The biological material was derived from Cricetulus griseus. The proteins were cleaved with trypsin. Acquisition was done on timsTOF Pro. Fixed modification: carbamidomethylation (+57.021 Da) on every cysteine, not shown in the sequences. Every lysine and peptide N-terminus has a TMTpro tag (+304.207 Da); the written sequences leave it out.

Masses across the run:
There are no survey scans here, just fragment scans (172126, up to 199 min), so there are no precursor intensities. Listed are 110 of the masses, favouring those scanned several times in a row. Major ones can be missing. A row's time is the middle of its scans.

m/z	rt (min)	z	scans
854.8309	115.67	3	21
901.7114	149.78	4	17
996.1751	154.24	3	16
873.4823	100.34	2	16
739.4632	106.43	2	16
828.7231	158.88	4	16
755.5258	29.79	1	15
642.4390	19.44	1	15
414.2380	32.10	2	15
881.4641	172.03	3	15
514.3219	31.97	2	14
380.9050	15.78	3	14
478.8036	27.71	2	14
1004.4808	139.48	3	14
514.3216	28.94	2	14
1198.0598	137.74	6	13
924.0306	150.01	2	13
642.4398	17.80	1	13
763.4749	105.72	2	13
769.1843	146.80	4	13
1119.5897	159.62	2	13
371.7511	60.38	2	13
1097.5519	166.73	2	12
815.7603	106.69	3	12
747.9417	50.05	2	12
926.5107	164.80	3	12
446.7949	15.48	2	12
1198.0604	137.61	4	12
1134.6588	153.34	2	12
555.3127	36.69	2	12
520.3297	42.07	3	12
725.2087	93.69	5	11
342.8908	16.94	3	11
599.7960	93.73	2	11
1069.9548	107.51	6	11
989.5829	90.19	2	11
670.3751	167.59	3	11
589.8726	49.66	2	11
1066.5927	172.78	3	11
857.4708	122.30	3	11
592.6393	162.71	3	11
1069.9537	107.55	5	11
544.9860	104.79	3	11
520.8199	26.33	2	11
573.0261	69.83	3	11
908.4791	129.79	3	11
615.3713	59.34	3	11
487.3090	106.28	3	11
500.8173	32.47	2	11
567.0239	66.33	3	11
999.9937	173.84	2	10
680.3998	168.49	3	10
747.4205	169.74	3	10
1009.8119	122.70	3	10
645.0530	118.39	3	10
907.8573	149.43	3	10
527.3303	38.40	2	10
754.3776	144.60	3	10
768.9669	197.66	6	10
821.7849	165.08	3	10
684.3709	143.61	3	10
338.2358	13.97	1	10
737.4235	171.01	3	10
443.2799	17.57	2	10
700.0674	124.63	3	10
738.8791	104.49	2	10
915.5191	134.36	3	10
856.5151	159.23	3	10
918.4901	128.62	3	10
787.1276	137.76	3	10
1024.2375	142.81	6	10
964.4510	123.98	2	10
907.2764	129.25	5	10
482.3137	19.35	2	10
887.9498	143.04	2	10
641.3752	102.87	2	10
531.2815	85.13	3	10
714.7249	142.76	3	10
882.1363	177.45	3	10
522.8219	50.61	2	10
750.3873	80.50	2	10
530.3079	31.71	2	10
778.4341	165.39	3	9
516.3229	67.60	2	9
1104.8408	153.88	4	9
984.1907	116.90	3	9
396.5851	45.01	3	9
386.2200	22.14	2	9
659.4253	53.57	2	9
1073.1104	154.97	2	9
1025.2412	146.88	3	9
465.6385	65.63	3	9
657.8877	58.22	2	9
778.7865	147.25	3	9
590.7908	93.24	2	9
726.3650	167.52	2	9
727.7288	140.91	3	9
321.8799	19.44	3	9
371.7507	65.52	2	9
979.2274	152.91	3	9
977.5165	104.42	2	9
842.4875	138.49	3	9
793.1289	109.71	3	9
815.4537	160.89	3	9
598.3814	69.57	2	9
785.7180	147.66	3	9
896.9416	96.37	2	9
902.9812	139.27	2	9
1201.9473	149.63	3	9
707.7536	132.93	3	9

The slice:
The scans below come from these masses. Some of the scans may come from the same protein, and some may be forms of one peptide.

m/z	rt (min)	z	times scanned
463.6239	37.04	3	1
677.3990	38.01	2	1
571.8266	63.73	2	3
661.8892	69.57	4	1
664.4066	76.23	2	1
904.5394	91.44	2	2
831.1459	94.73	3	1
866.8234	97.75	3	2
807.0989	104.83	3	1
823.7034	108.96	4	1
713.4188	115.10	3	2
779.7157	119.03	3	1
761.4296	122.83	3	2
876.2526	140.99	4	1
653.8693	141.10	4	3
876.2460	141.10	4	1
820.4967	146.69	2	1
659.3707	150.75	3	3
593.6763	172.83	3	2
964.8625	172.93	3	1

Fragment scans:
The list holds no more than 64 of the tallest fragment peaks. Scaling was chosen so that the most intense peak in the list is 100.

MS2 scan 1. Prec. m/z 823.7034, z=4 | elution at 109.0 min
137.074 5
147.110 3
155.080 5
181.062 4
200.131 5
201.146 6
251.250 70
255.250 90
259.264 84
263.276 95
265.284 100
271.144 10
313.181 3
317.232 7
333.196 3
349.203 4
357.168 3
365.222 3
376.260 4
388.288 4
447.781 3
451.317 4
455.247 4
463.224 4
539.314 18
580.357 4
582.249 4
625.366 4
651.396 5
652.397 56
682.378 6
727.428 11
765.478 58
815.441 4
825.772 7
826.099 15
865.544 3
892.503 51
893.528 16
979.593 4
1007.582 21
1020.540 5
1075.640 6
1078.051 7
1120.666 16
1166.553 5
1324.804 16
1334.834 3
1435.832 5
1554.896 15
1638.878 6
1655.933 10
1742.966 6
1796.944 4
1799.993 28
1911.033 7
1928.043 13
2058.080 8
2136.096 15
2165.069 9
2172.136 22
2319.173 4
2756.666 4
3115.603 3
Sequence: AYLLQNLNEEGSTTEKPSQEK, 99%
From: E3 ubiquitin-protein ligase UBR4 isoform X2 (Ubr4, A0A9J7FF48)
Annotation:
mz,ion
451.32,y1
580.36,y2
892.50,y5
1324.80,y6
727.43,y7(2+)
1554.90,y8
1655.93,y9
1742.97,y10
1799.99,y11
2058.08,y13
2172.14,y14
539.31,b2
652.40,b3
765.48,b4
1007.58,b6
1120.67,b7
1435.83,y7-H2O
1911.03,y12-H2O
1020.54,y13-H2O(2+)
1078.05,y14-NH3(2+)
979.59,a6

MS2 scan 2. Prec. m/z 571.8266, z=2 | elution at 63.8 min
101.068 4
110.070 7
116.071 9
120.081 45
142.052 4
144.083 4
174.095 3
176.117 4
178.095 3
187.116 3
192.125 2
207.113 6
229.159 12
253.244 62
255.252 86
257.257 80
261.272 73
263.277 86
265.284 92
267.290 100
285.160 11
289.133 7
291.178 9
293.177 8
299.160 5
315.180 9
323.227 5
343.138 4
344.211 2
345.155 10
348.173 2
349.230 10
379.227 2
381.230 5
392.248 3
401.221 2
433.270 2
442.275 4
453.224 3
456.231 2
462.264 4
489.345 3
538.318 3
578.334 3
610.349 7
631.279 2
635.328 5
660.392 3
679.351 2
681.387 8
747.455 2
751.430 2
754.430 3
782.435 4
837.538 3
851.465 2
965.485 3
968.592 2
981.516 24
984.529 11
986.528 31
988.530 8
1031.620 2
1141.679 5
Sequence: SFAATVSR, 90%
From: E3 ubiquitin-protein ligase UBR4 isoform X2 (Ubr4, A0A9J7FF48)
Annotation:
mz,ion
462.26,y4
392.25,b1
610.35,b3
681.39,b4
782.44,b5
120.08,immonium F

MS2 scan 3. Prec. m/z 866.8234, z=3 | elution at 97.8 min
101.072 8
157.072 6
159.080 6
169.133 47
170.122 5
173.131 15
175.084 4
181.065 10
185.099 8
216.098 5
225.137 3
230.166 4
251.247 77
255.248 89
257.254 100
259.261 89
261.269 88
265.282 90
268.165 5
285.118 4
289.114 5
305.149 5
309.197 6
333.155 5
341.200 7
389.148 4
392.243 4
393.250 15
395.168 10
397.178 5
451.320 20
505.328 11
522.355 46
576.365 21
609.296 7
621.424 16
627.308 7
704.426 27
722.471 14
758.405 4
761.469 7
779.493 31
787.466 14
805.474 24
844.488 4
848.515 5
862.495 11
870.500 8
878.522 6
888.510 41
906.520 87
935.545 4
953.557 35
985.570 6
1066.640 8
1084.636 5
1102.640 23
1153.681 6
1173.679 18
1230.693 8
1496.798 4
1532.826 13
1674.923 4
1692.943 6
Sequence: SIAQTTPVAGSQSLSSGTVAK, 99%
From: Serine/arginine repetitive matrix protein 2 (I79_022432, G3IFB0)
Annotation:
mz,ion
451.32,y1
522.36,y2
621.42,y3
722.47,y4
779.49,y5
953.56,y7
1066.64,y8
1153.68,y9
1692.94,y15
392.24,b1
505.33,b2
576.37,b3
704.43,b4
805.47,b5
906.52,b6
1102.64,b8
1173.68,b9
1230.69,b10
1532.83,b13
848.52,y6-H2O
935.55,y7-H2O
1674.92,y15-H2O
787.47,b5-H2O
888.51,b6-H2O
985.57,b7-H2O
1084.64,b8-H2O
878.52,a6
216.10,int(AGS)
268.17,int(PVA)
101.07,immonium Q

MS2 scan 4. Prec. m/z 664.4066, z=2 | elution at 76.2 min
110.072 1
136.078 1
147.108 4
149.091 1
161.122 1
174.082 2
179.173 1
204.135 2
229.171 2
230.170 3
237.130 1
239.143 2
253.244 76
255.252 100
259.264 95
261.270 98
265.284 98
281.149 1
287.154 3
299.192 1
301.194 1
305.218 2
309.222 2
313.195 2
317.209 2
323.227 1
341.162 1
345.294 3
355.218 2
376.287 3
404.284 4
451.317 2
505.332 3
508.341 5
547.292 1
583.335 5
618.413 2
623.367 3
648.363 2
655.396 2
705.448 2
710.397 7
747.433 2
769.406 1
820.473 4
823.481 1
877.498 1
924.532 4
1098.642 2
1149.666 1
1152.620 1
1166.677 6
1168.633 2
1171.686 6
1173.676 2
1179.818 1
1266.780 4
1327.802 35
Sequence: VTISDGK, 90%
From: E3 ubiquitin-protein ligase UBR4 isoform X2 (Ubr4, A0A9J7FF48)
Annotation:
mz,ion
451.32,y1
508.34,y2
623.37,y3
710.40,y4
823.48,y5
924.53,y6
404.28,b1
505.33,b2
618.41,b3
705.45,b4
820.47,b5
877.50,b6
376.29,a1
655.40,p-H2O(2+)
1327.80,p

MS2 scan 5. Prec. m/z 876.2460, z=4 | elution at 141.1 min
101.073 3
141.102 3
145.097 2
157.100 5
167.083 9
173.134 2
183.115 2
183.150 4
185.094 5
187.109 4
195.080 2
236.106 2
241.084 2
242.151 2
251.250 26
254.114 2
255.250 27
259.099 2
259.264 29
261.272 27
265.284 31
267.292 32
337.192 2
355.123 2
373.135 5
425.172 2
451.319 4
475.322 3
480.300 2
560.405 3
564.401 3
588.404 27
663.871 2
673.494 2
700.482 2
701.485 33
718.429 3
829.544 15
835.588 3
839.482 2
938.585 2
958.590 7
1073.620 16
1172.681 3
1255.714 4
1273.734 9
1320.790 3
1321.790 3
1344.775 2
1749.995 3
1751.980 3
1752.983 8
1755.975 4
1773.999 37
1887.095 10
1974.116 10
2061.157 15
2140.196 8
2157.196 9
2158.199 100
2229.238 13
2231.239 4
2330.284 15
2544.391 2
Sequence: LGLIQEDVTAPSSLPIQDRPESSTVLK, 99%
From: Serine/arginine repetitive matrix protein 2 (I79_022432, G3IFB0)
Annotation:
mz,ion
451.32,y1
564.40,y2
938.59,y6
1320.79,y9
1774.00,y13
1887.10,y14
1974.12,y15
2061.16,y16
2158.20,y17
2229.24,y18
2330.28,y19
2544.39,y21
475.32,b2
588.40,b3
701.49,b4
829.54,b5
958.59,b6
1073.62,b7
1172.68,b8
1273.73,b9
1344.78,b10
1755.98,y13-H2O
2140.20,y17-H2O
1255.71,b9-H2O
560.41,a3
673.49,a4
167.08,int(PS-H2O)
185.09,int(PS)
242.15,int(IQ)
355.12,int(QED-H2O)
373.14,int(QED)
1321.79,y9 isotope

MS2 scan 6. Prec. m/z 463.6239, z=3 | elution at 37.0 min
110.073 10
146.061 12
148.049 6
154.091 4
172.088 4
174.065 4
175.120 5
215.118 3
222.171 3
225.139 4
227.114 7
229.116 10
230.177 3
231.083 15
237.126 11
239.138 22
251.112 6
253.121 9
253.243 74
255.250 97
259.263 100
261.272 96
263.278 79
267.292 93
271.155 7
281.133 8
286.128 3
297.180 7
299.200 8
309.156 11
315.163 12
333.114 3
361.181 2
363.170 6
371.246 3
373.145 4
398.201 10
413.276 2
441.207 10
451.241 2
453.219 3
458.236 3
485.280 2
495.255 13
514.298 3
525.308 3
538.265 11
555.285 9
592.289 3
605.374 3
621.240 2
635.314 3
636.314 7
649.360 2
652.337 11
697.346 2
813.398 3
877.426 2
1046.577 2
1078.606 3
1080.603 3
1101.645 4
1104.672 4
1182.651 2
Sequence: KPPPGER, 90%
From: Serine/arginine repetitive matrix protein 2 (I79_022432, G3IFB0)
Annotation:
mz,ion
175.12,y1
361.18,y3
458.24,y4
555.29,y5
652.34,y6
172.09,y3-H2O(2+)
441.21,y4-NH3
635.31,y6-NH3

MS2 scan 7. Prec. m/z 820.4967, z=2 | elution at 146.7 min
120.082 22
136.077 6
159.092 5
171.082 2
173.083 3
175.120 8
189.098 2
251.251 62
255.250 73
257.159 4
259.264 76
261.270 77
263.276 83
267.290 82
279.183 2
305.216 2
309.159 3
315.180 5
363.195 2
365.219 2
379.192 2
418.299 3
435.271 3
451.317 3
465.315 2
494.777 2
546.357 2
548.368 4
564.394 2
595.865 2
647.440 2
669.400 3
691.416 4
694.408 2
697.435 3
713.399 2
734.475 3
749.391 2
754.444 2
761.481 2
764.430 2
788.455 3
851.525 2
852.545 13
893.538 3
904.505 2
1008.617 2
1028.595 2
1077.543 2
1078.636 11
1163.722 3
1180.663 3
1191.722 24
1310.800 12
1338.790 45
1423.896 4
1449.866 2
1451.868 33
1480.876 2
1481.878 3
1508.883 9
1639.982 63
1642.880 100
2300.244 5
Sequence: KDPELFLGL, 99%
From: E3 ubiquitin-protein ligase UBR4 isoform X2 (Ubr4, A0A9J7FF48)
Annotation:
mz,ion
788.46,y7
852.55,b2
1078.64,b4
1191.72,b5
1338.79,b6
1451.87,b7
1508.88,b8
1163.72,a5
1310.80,a6
1639.98,p
120.08,immonium F
305.22,intact tag

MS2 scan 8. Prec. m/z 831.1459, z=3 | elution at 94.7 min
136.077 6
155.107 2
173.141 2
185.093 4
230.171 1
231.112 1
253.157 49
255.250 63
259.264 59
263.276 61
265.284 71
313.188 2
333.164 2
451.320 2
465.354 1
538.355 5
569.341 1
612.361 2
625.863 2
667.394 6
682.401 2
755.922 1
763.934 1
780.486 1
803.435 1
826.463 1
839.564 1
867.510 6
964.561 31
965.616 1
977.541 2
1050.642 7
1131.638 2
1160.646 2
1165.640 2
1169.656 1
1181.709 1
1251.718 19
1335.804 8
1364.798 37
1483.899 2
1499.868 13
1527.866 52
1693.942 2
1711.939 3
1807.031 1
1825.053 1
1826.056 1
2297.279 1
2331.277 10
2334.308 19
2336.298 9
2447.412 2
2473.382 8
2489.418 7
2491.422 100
Sequence: TKPDSNLYPSIESK, 99%
From: Serine/arginine repetitive matrix protein 2 (I79_022432, G3IFB0)
Annotation:
mz,ion
451.32,y1
538.36,y2
667.39,y3
867.51,y5
964.56,y6
1050.64,b4
569.34,b5(2+)
1251.72,b6
1364.80,b7
1527.87,b8
1711.94,b10
977.54,b12(2+)
755.92,b8-NH3(2+)
1693.94,b10-H2O
1807.03,b11-H2O
1499.87,a8
2491.42,p
136.08,immonium Y

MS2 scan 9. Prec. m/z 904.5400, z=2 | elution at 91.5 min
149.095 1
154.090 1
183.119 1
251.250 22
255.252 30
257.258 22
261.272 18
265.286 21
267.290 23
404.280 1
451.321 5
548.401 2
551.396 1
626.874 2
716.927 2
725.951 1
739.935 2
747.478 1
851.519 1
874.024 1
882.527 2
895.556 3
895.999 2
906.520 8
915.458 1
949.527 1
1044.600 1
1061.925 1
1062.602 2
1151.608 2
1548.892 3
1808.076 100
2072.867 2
Sequence: VQLTPGQTEVK, 65%
From: E3 ubiquitin-protein ligase UBR4 isoform X2 (Ubr4, A0A9J7FF48), if the peptide is right
Annotation:
mz,ion
451.32,y1
1062.60,y7
404.28,b1
1044.60,y7-H2O
882.53,b6-H2O
1808.08,p

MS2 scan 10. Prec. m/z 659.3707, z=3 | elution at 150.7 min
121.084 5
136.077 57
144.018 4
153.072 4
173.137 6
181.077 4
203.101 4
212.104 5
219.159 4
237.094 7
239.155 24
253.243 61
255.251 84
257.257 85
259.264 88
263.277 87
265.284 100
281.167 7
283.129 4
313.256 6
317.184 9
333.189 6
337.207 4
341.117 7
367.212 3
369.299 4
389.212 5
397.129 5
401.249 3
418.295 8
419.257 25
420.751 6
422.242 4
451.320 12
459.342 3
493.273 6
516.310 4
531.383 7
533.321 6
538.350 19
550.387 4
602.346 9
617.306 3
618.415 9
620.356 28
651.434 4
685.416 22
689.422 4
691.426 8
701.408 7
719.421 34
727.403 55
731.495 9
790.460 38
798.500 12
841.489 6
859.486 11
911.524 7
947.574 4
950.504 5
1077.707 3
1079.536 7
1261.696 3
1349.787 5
Sequence: LDSVACEVLFSK, 99%
From: E3 ubiquitin-protein ligase UBR4 isoform X2 (Ubr4, A0A9J7FF48)
Annotation:
mz,ion
451.32,y1
538.35,y2
685.42,y3
798.50,y4
418.30,b1
533.32,b2
620.36,b3
719.42,b4
790.46,b5
950.50,b6
1079.54,b7
602.35,b3-H2O
701.41,b4-H2O
691.43,a4

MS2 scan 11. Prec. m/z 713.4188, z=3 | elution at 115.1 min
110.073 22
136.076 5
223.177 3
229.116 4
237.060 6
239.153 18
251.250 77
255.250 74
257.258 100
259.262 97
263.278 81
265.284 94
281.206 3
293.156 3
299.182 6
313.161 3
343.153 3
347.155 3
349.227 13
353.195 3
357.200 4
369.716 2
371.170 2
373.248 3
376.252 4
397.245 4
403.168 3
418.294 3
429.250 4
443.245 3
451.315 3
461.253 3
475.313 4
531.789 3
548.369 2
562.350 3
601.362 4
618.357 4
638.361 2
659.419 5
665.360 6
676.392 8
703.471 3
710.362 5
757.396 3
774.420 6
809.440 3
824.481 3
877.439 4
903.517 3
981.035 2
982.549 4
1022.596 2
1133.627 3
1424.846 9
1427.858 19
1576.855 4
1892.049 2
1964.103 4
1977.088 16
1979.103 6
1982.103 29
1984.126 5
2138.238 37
Sequence: AVSNINTLLDKADR, 90%
From: E3 ubiquitin-protein ligase UBR4 isoform X2 (Ubr4, A0A9J7FF48)
Annotation:
mz,ion
397.25,y4(2+)
618.36,y8(2+)
376.25,b1
475.31,b2
562.35,b3
676.39,b4
903.52,b6
1964.10,b13
2138.24,p

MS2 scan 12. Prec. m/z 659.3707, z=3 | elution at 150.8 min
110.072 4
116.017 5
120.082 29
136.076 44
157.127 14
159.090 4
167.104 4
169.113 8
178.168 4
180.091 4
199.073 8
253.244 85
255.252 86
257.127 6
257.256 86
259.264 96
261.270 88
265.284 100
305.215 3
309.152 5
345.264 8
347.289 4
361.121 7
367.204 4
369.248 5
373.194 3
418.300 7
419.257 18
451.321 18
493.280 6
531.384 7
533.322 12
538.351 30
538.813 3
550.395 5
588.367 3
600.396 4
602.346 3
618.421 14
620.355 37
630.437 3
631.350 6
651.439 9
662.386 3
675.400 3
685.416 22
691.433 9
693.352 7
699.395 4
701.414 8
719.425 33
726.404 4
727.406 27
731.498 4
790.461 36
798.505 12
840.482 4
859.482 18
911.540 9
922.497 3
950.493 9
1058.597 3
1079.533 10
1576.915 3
The same precursor as scan 10 and at about the same time. Shared peaks include that scan's b4, b5, b6, b7, y1, y2, y3 and y4.
Sequence: LDSVACEVLFSK, 99%
From: E3 ubiquitin-protein ligase UBR4 isoform X2 (Ubr4, A0A9J7FF48)
Annotation:
mz,ion
451.32,y1
538.35,y2
685.42,y3
798.51,y4
418.30,b1
533.32,b2
620.36,b3
719.43,b4
790.46,b5
950.49,b6
1079.53,b7
602.35,b3-H2O
701.41,b4-H2O
691.43,a4
922.50,a6
120.08,immonium F
305.22,intact tag

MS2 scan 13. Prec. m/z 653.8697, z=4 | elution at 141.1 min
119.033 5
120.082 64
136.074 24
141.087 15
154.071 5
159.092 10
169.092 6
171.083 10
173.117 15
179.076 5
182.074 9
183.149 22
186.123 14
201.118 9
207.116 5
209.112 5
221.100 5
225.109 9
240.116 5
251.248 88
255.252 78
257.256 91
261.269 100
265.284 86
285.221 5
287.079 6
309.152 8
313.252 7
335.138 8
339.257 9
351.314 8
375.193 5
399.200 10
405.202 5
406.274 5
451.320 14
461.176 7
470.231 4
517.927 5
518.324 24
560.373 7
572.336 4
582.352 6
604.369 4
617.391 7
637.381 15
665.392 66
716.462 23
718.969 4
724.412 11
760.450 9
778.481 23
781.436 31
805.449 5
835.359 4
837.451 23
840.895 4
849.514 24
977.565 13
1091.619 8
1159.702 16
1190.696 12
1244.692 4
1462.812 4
Sequence: NVFIAQNVASLQELGGSEK, 98%
From: E3 ubiquitin-protein ligase UBR4 isoform X2 (Ubr4, A0A9J7FF48)
Annotation:
mz,ion
451.32,y1
724.41,y4
781.44,y5
518.32,b2
665.39,b3
778.48,b4
849.51,b5
977.57,b6
1091.62,b7
1190.70,b8
1244.69,b9-NH3
120.08,immonium F

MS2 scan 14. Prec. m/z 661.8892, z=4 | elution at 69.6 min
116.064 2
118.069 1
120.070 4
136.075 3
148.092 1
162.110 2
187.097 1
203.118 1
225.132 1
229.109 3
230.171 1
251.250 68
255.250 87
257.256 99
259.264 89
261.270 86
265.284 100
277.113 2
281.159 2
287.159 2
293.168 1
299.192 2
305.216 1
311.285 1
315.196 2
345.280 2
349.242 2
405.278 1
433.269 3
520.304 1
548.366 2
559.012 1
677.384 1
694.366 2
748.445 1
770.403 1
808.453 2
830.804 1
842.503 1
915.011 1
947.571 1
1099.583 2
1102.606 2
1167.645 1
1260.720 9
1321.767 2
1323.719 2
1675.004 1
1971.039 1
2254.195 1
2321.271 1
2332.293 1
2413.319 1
Sequence: QSSSLYEDKDKK, 90%
From: Serine/arginine repetitive matrix protein 2 (I79_022432, G3IFB0)
Annotation:
mz,ion
1675.00,y6
559.01,y6(3+)
433.27,b1
520.30,b2
694.37,b4
405.28,a1
136.08,immonium Y

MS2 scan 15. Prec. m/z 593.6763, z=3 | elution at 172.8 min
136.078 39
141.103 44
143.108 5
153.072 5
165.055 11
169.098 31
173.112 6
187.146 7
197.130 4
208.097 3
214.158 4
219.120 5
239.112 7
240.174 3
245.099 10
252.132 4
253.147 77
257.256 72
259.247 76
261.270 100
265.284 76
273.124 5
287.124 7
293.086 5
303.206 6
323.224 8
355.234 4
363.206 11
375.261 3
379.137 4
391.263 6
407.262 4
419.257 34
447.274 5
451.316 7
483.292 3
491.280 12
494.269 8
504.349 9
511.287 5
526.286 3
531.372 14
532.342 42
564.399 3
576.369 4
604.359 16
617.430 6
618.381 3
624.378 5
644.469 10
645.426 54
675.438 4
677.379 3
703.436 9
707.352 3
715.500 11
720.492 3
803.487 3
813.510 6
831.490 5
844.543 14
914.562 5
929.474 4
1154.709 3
Sequence: NLLPATLQLIDTY, 45%
From: E3 ubiquitin-protein ligase UBR4 isoform X2 (Ubr4, A0A9J7FF48), if the peptide is right
Annotation:
mz,ion
419.26,b1
532.34,b2
645.43,b3
813.51,b5
914.56,b6
391.26,a1
504.35,a2
617.43,a3
355.23,int(LQL)
511.29,int(PATLQ)
136.08,immonium Y

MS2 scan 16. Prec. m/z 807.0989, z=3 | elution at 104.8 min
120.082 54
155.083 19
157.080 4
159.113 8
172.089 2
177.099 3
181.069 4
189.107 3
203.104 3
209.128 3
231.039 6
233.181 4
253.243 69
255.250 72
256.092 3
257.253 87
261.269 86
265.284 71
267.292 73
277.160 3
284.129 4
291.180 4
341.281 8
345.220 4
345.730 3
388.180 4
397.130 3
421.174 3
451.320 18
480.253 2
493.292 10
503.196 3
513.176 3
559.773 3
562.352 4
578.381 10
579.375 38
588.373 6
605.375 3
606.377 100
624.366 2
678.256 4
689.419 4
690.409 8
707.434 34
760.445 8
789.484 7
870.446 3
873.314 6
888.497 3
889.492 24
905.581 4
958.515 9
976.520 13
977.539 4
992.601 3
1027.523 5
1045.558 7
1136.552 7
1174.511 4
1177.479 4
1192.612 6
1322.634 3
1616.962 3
Sequence: STLPGESCFGSSVVQQK, 99%
From: Serine/arginine repetitive matrix protein 2 (I79_022432, G3IFB0)
Annotation:
mz,ion
451.32,y1
579.38,y2
707.43,y3
992.60,y6
493.29,b2
606.38,b3
760.45,b5
889.49,b6
976.52,b7
1136.55,b8
562.35,y2-NH3
689.42,y3-H2O
690.41,y3-NH3
789.48,y4-NH3
958.52,b7-H2O
1322.63,b10-H2O
578.38,a3
678.26,int(PGESCF)
120.08,immonium F

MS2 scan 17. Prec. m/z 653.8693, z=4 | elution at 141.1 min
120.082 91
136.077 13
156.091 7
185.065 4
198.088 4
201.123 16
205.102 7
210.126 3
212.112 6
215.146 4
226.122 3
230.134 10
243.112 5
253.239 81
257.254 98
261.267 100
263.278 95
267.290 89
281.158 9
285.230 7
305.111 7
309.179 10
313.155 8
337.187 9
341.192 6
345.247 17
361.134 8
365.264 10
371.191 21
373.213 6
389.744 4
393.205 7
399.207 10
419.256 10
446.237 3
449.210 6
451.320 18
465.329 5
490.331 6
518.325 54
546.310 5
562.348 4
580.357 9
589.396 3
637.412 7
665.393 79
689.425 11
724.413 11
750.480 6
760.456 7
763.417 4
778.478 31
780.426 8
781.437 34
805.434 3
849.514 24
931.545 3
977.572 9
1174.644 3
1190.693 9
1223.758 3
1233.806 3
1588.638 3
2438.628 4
The same precursor as scan 13 and at about the same time. The peaks in common include that scan's b3, b4, b5, b6, b8, y1, y4 and y5.
Sequence: NVFIAQNVASLQELGGSEK, 99%
From: E3 ubiquitin-protein ligase UBR4 isoform X2 (Ubr4, A0A9J7FF48)
Annotation:
mz,ion
451.32,y1
580.36,y2
724.41,y4
781.44,y5
419.26,b1
518.33,b2
665.39,b3
778.48,b4
849.51,b5
977.57,b6
1190.69,b8
562.35,y2-H2O
490.33,a2
750.48,a4
371.19,int(LQE)
120.08,immonium F

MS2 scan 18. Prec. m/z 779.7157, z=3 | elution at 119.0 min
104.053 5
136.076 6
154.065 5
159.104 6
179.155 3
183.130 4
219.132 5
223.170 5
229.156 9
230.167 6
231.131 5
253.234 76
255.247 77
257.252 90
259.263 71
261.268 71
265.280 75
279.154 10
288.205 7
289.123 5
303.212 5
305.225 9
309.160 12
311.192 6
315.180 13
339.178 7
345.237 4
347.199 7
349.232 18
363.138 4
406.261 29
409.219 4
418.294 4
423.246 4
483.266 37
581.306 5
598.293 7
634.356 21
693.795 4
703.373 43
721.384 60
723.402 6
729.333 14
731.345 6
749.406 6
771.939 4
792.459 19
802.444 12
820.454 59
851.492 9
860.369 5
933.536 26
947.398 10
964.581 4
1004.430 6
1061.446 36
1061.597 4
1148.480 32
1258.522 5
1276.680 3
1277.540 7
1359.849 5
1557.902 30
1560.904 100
Sequence: TPMSVLQQSGGSMMDGPGPR, 99%
From: Serine/arginine repetitive matrix protein 2 (I79_022432, G3IFB0)
Annotation:
mz,ion
483.27,y5
598.29,y6
729.33,y7
860.37,y8
947.40,y9
1004.43,y10
1061.45,y11
1148.48,y12
406.26,b1
634.36,b3
721.38,b4
820.45,b5
933.54,b6
1061.60,b7
1276.68,b9
409.22,y4-NH3
1258.52,y13-H2O
693.80,y14-H2O(2+)
703.37,b4-H2O
802.44,b5-H2O
792.46,a5
104.05,immonium M

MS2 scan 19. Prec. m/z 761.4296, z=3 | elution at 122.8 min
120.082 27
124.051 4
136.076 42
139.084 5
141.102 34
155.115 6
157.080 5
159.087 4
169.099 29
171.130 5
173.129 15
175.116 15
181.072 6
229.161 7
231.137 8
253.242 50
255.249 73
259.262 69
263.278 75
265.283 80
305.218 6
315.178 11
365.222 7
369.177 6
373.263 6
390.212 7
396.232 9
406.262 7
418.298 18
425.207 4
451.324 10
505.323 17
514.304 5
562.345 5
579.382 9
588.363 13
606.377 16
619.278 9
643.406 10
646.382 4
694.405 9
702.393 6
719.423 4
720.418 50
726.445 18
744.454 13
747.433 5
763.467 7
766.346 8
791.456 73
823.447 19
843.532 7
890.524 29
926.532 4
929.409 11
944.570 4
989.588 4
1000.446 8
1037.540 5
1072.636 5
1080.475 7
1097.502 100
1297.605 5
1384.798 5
Sequence: LPQTVTTLSDVEDQK, 90%
From: E3 ubiquitin-protein ligase UBR4 isoform X2 (Ubr4, A0A9J7FF48)
Annotation:
mz,ion
451.32,y1
579.38,y2
694.41,y3
823.45,y4
1037.54,y6
418.30,b1
643.41,b3
744.45,b4
843.53,b5
944.57,b6
562.35,y2-NH3
726.45,b4-H2O

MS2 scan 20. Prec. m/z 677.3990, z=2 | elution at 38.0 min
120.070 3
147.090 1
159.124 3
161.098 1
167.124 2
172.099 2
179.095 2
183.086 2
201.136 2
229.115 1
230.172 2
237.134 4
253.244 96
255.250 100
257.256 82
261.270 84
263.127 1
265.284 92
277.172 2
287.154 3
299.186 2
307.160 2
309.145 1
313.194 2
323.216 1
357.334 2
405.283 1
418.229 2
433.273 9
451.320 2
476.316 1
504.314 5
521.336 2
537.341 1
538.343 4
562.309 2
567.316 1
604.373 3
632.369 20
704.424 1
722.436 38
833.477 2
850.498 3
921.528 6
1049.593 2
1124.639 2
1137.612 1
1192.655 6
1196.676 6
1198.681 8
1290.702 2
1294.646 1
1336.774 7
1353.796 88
Sequence: QAQPSSK, 90%
From: Serine/arginine repetitive matrix protein 2 (I79_022432, G3IFB0)
Annotation:
mz,ion
451.32,y1
722.44,y4
850.50,y5
921.53,y6
433.27,b1
504.31,b2
632.37,b3
704.42,y4-H2O
833.48,y5-NH3
405.28,a1
476.32,a2
604.37,a3
1353.80,p

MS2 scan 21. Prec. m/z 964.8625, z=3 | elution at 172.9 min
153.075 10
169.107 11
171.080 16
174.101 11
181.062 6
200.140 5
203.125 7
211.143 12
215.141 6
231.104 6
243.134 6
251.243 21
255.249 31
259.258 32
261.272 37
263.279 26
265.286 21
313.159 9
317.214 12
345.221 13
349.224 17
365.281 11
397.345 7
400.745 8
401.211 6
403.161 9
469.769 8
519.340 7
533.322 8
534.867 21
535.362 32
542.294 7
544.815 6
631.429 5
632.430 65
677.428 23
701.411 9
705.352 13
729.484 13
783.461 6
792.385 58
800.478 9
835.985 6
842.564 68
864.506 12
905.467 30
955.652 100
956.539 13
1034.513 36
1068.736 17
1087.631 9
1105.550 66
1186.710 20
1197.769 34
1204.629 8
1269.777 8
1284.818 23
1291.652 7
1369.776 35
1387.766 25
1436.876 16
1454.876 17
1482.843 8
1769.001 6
Sequence: TLLPLLLESSTESVAEISSNSLER, 99%
From: E3 ubiquitin-protein ligase UBR4 isoform X2 (Ubr4, A0A9J7FF48)
Annotation:
mz,ion
705.35,y6
792.39,y7
905.47,y8
1034.51,y9
1105.55,y10
1204.63,y11
1291.65,y12
632.43,b3
729.48,b4
842.56,b5
955.65,b6
1068.74,b7
1197.77,b8
1284.82,b9
1454.88,b11-H2O
211.14,int(LP)
215.14,int(LE-CO)
243.13,int(LE)

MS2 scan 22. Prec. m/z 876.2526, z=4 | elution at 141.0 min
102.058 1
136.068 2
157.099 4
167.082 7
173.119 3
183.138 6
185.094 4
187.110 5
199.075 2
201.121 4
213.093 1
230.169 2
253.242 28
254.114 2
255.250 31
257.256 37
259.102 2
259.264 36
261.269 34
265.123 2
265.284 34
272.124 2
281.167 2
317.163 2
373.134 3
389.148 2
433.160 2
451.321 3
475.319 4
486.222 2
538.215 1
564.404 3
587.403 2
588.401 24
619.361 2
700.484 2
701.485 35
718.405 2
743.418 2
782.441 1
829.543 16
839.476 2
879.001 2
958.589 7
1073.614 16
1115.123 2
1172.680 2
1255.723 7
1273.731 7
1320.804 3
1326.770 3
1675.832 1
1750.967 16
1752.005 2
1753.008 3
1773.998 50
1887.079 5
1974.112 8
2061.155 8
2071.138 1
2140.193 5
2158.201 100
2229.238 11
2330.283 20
The same precursor as scan 5 and at about the same time. The peaks in common include that scan's y2, y13, y14, y15, y16, y17, y18 and y19.
Sequence: LGLIQEDVTAPSSLPIQDRPESSTVLK, 90%
From: Serine/arginine repetitive matrix protein 2 (I79_022432, G3IFB0)
Annotation:
mz,ion
451.32,y1
564.40,y2
718.41,y10(2+)
782.44,y11(2+)
1774.00,y13
1887.08,y14
1974.11,y15
2061.16,y16
2158.20,y17
2229.24,y18
1115.12,y18(2+)
2330.28,y19
475.32,b2
588.40,b3
701.49,b4
829.54,b5
958.59,b6
1073.61,b7
1172.68,b8
1273.73,b9
2140.19,y17-H2O
1255.72,b9-H2O
1326.77,b10-H2O
201.12,int(VT)
254.11,int(PSS-H2O)
272.12,int(PSS)
373.13,int(QED)
486.22,int(IQED)

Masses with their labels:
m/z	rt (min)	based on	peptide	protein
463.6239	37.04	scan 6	KPPPGER	Serine/arginine repetitive matrix protein 2 (G3IFB0)
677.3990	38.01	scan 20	QAQPSSK	Serine/arginine repetitive matrix protein 2 (G3IFB0)
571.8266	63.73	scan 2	SFAATVSR	Ubr4
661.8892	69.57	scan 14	QSSSLYEDKDKK	Serine/arginine repetitive matrix protein 2 (G3IFB0)
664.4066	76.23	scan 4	VTISDGK	Ubr4
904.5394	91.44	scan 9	VQLTPGQTEVK (uncertain)	Ubr4, if the peptide is right
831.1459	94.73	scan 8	TKPDSNLYPSIESK	Serine/arginine repetitive matrix protein 2 (G3IFB0)
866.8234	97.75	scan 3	SIAQTTPVAGSQSLSSGTVAK	Serine/arginine repetitive matrix protein 2 (G3IFB0)
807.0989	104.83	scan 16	STLPGESCFGSSVVQQK	Serine/arginine repetitive matrix protein 2 (G3IFB0)
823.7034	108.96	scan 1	AYLLQNLNEEGSTTEKPSQEK	Ubr4
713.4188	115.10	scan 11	AVSNINTLLDKADR	Ubr4
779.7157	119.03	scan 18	TPMSVLQQSGGSMMDGPGPR	Serine/arginine repetitive matrix protein 2 (G3IFB0)
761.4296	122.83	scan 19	LPQTVTTLSDVEDQK	Ubr4
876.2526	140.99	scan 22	LGLIQEDVTAPSSLPIQDRPESSTVLK	Serine/arginine repetitive matrix protein 2 (G3IFB0)
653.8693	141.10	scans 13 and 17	NVFIAQNVASLQELGGSEK	Ubr4
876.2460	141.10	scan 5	LGLIQEDVTAPSSLPIQDRPESSTVLK	Serine/arginine repetitive matrix protein 2 (G3IFB0)
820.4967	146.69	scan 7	KDPELFLGL	Ubr4
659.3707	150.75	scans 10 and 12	LDSVACEVLFSK	Ubr4
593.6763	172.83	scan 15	NLLPATLQLIDTY (only a guess)	Ubr4, if the peptide is right
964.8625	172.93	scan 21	TLLPLLLESSTESVAEISSNSLER	Ubr4

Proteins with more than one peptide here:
- Scans 1, 2, 4, 7, 10, 11, 12, 13, 17, 19 and 21: 9 peptides of E3 ubiquitin-protein ligase UBR4 isoform X2 (Ubr4, A0A9J7FF48). These scans cover residues 160-174, 237-255, 642-650, 948-959, 1174-1194, 1313-1336, 1769-1775, 2130-2137 and 3773-3786 of its 5233 residues. Scans 9 and 15 may belong here too.
- Scans 3, 5, 6, 8, 14, 16, 18, 20 and 22: 8 peptides of Serine/arginine repetitive matrix protein 2 (I79_022432, G3IFB0). These scans cover residues 304-315, 1047-1063, 1143-1156, 1173-1199, 1281-1287, 2132-2151, 2449-2469 and 2654-2660 of its 2791 residues.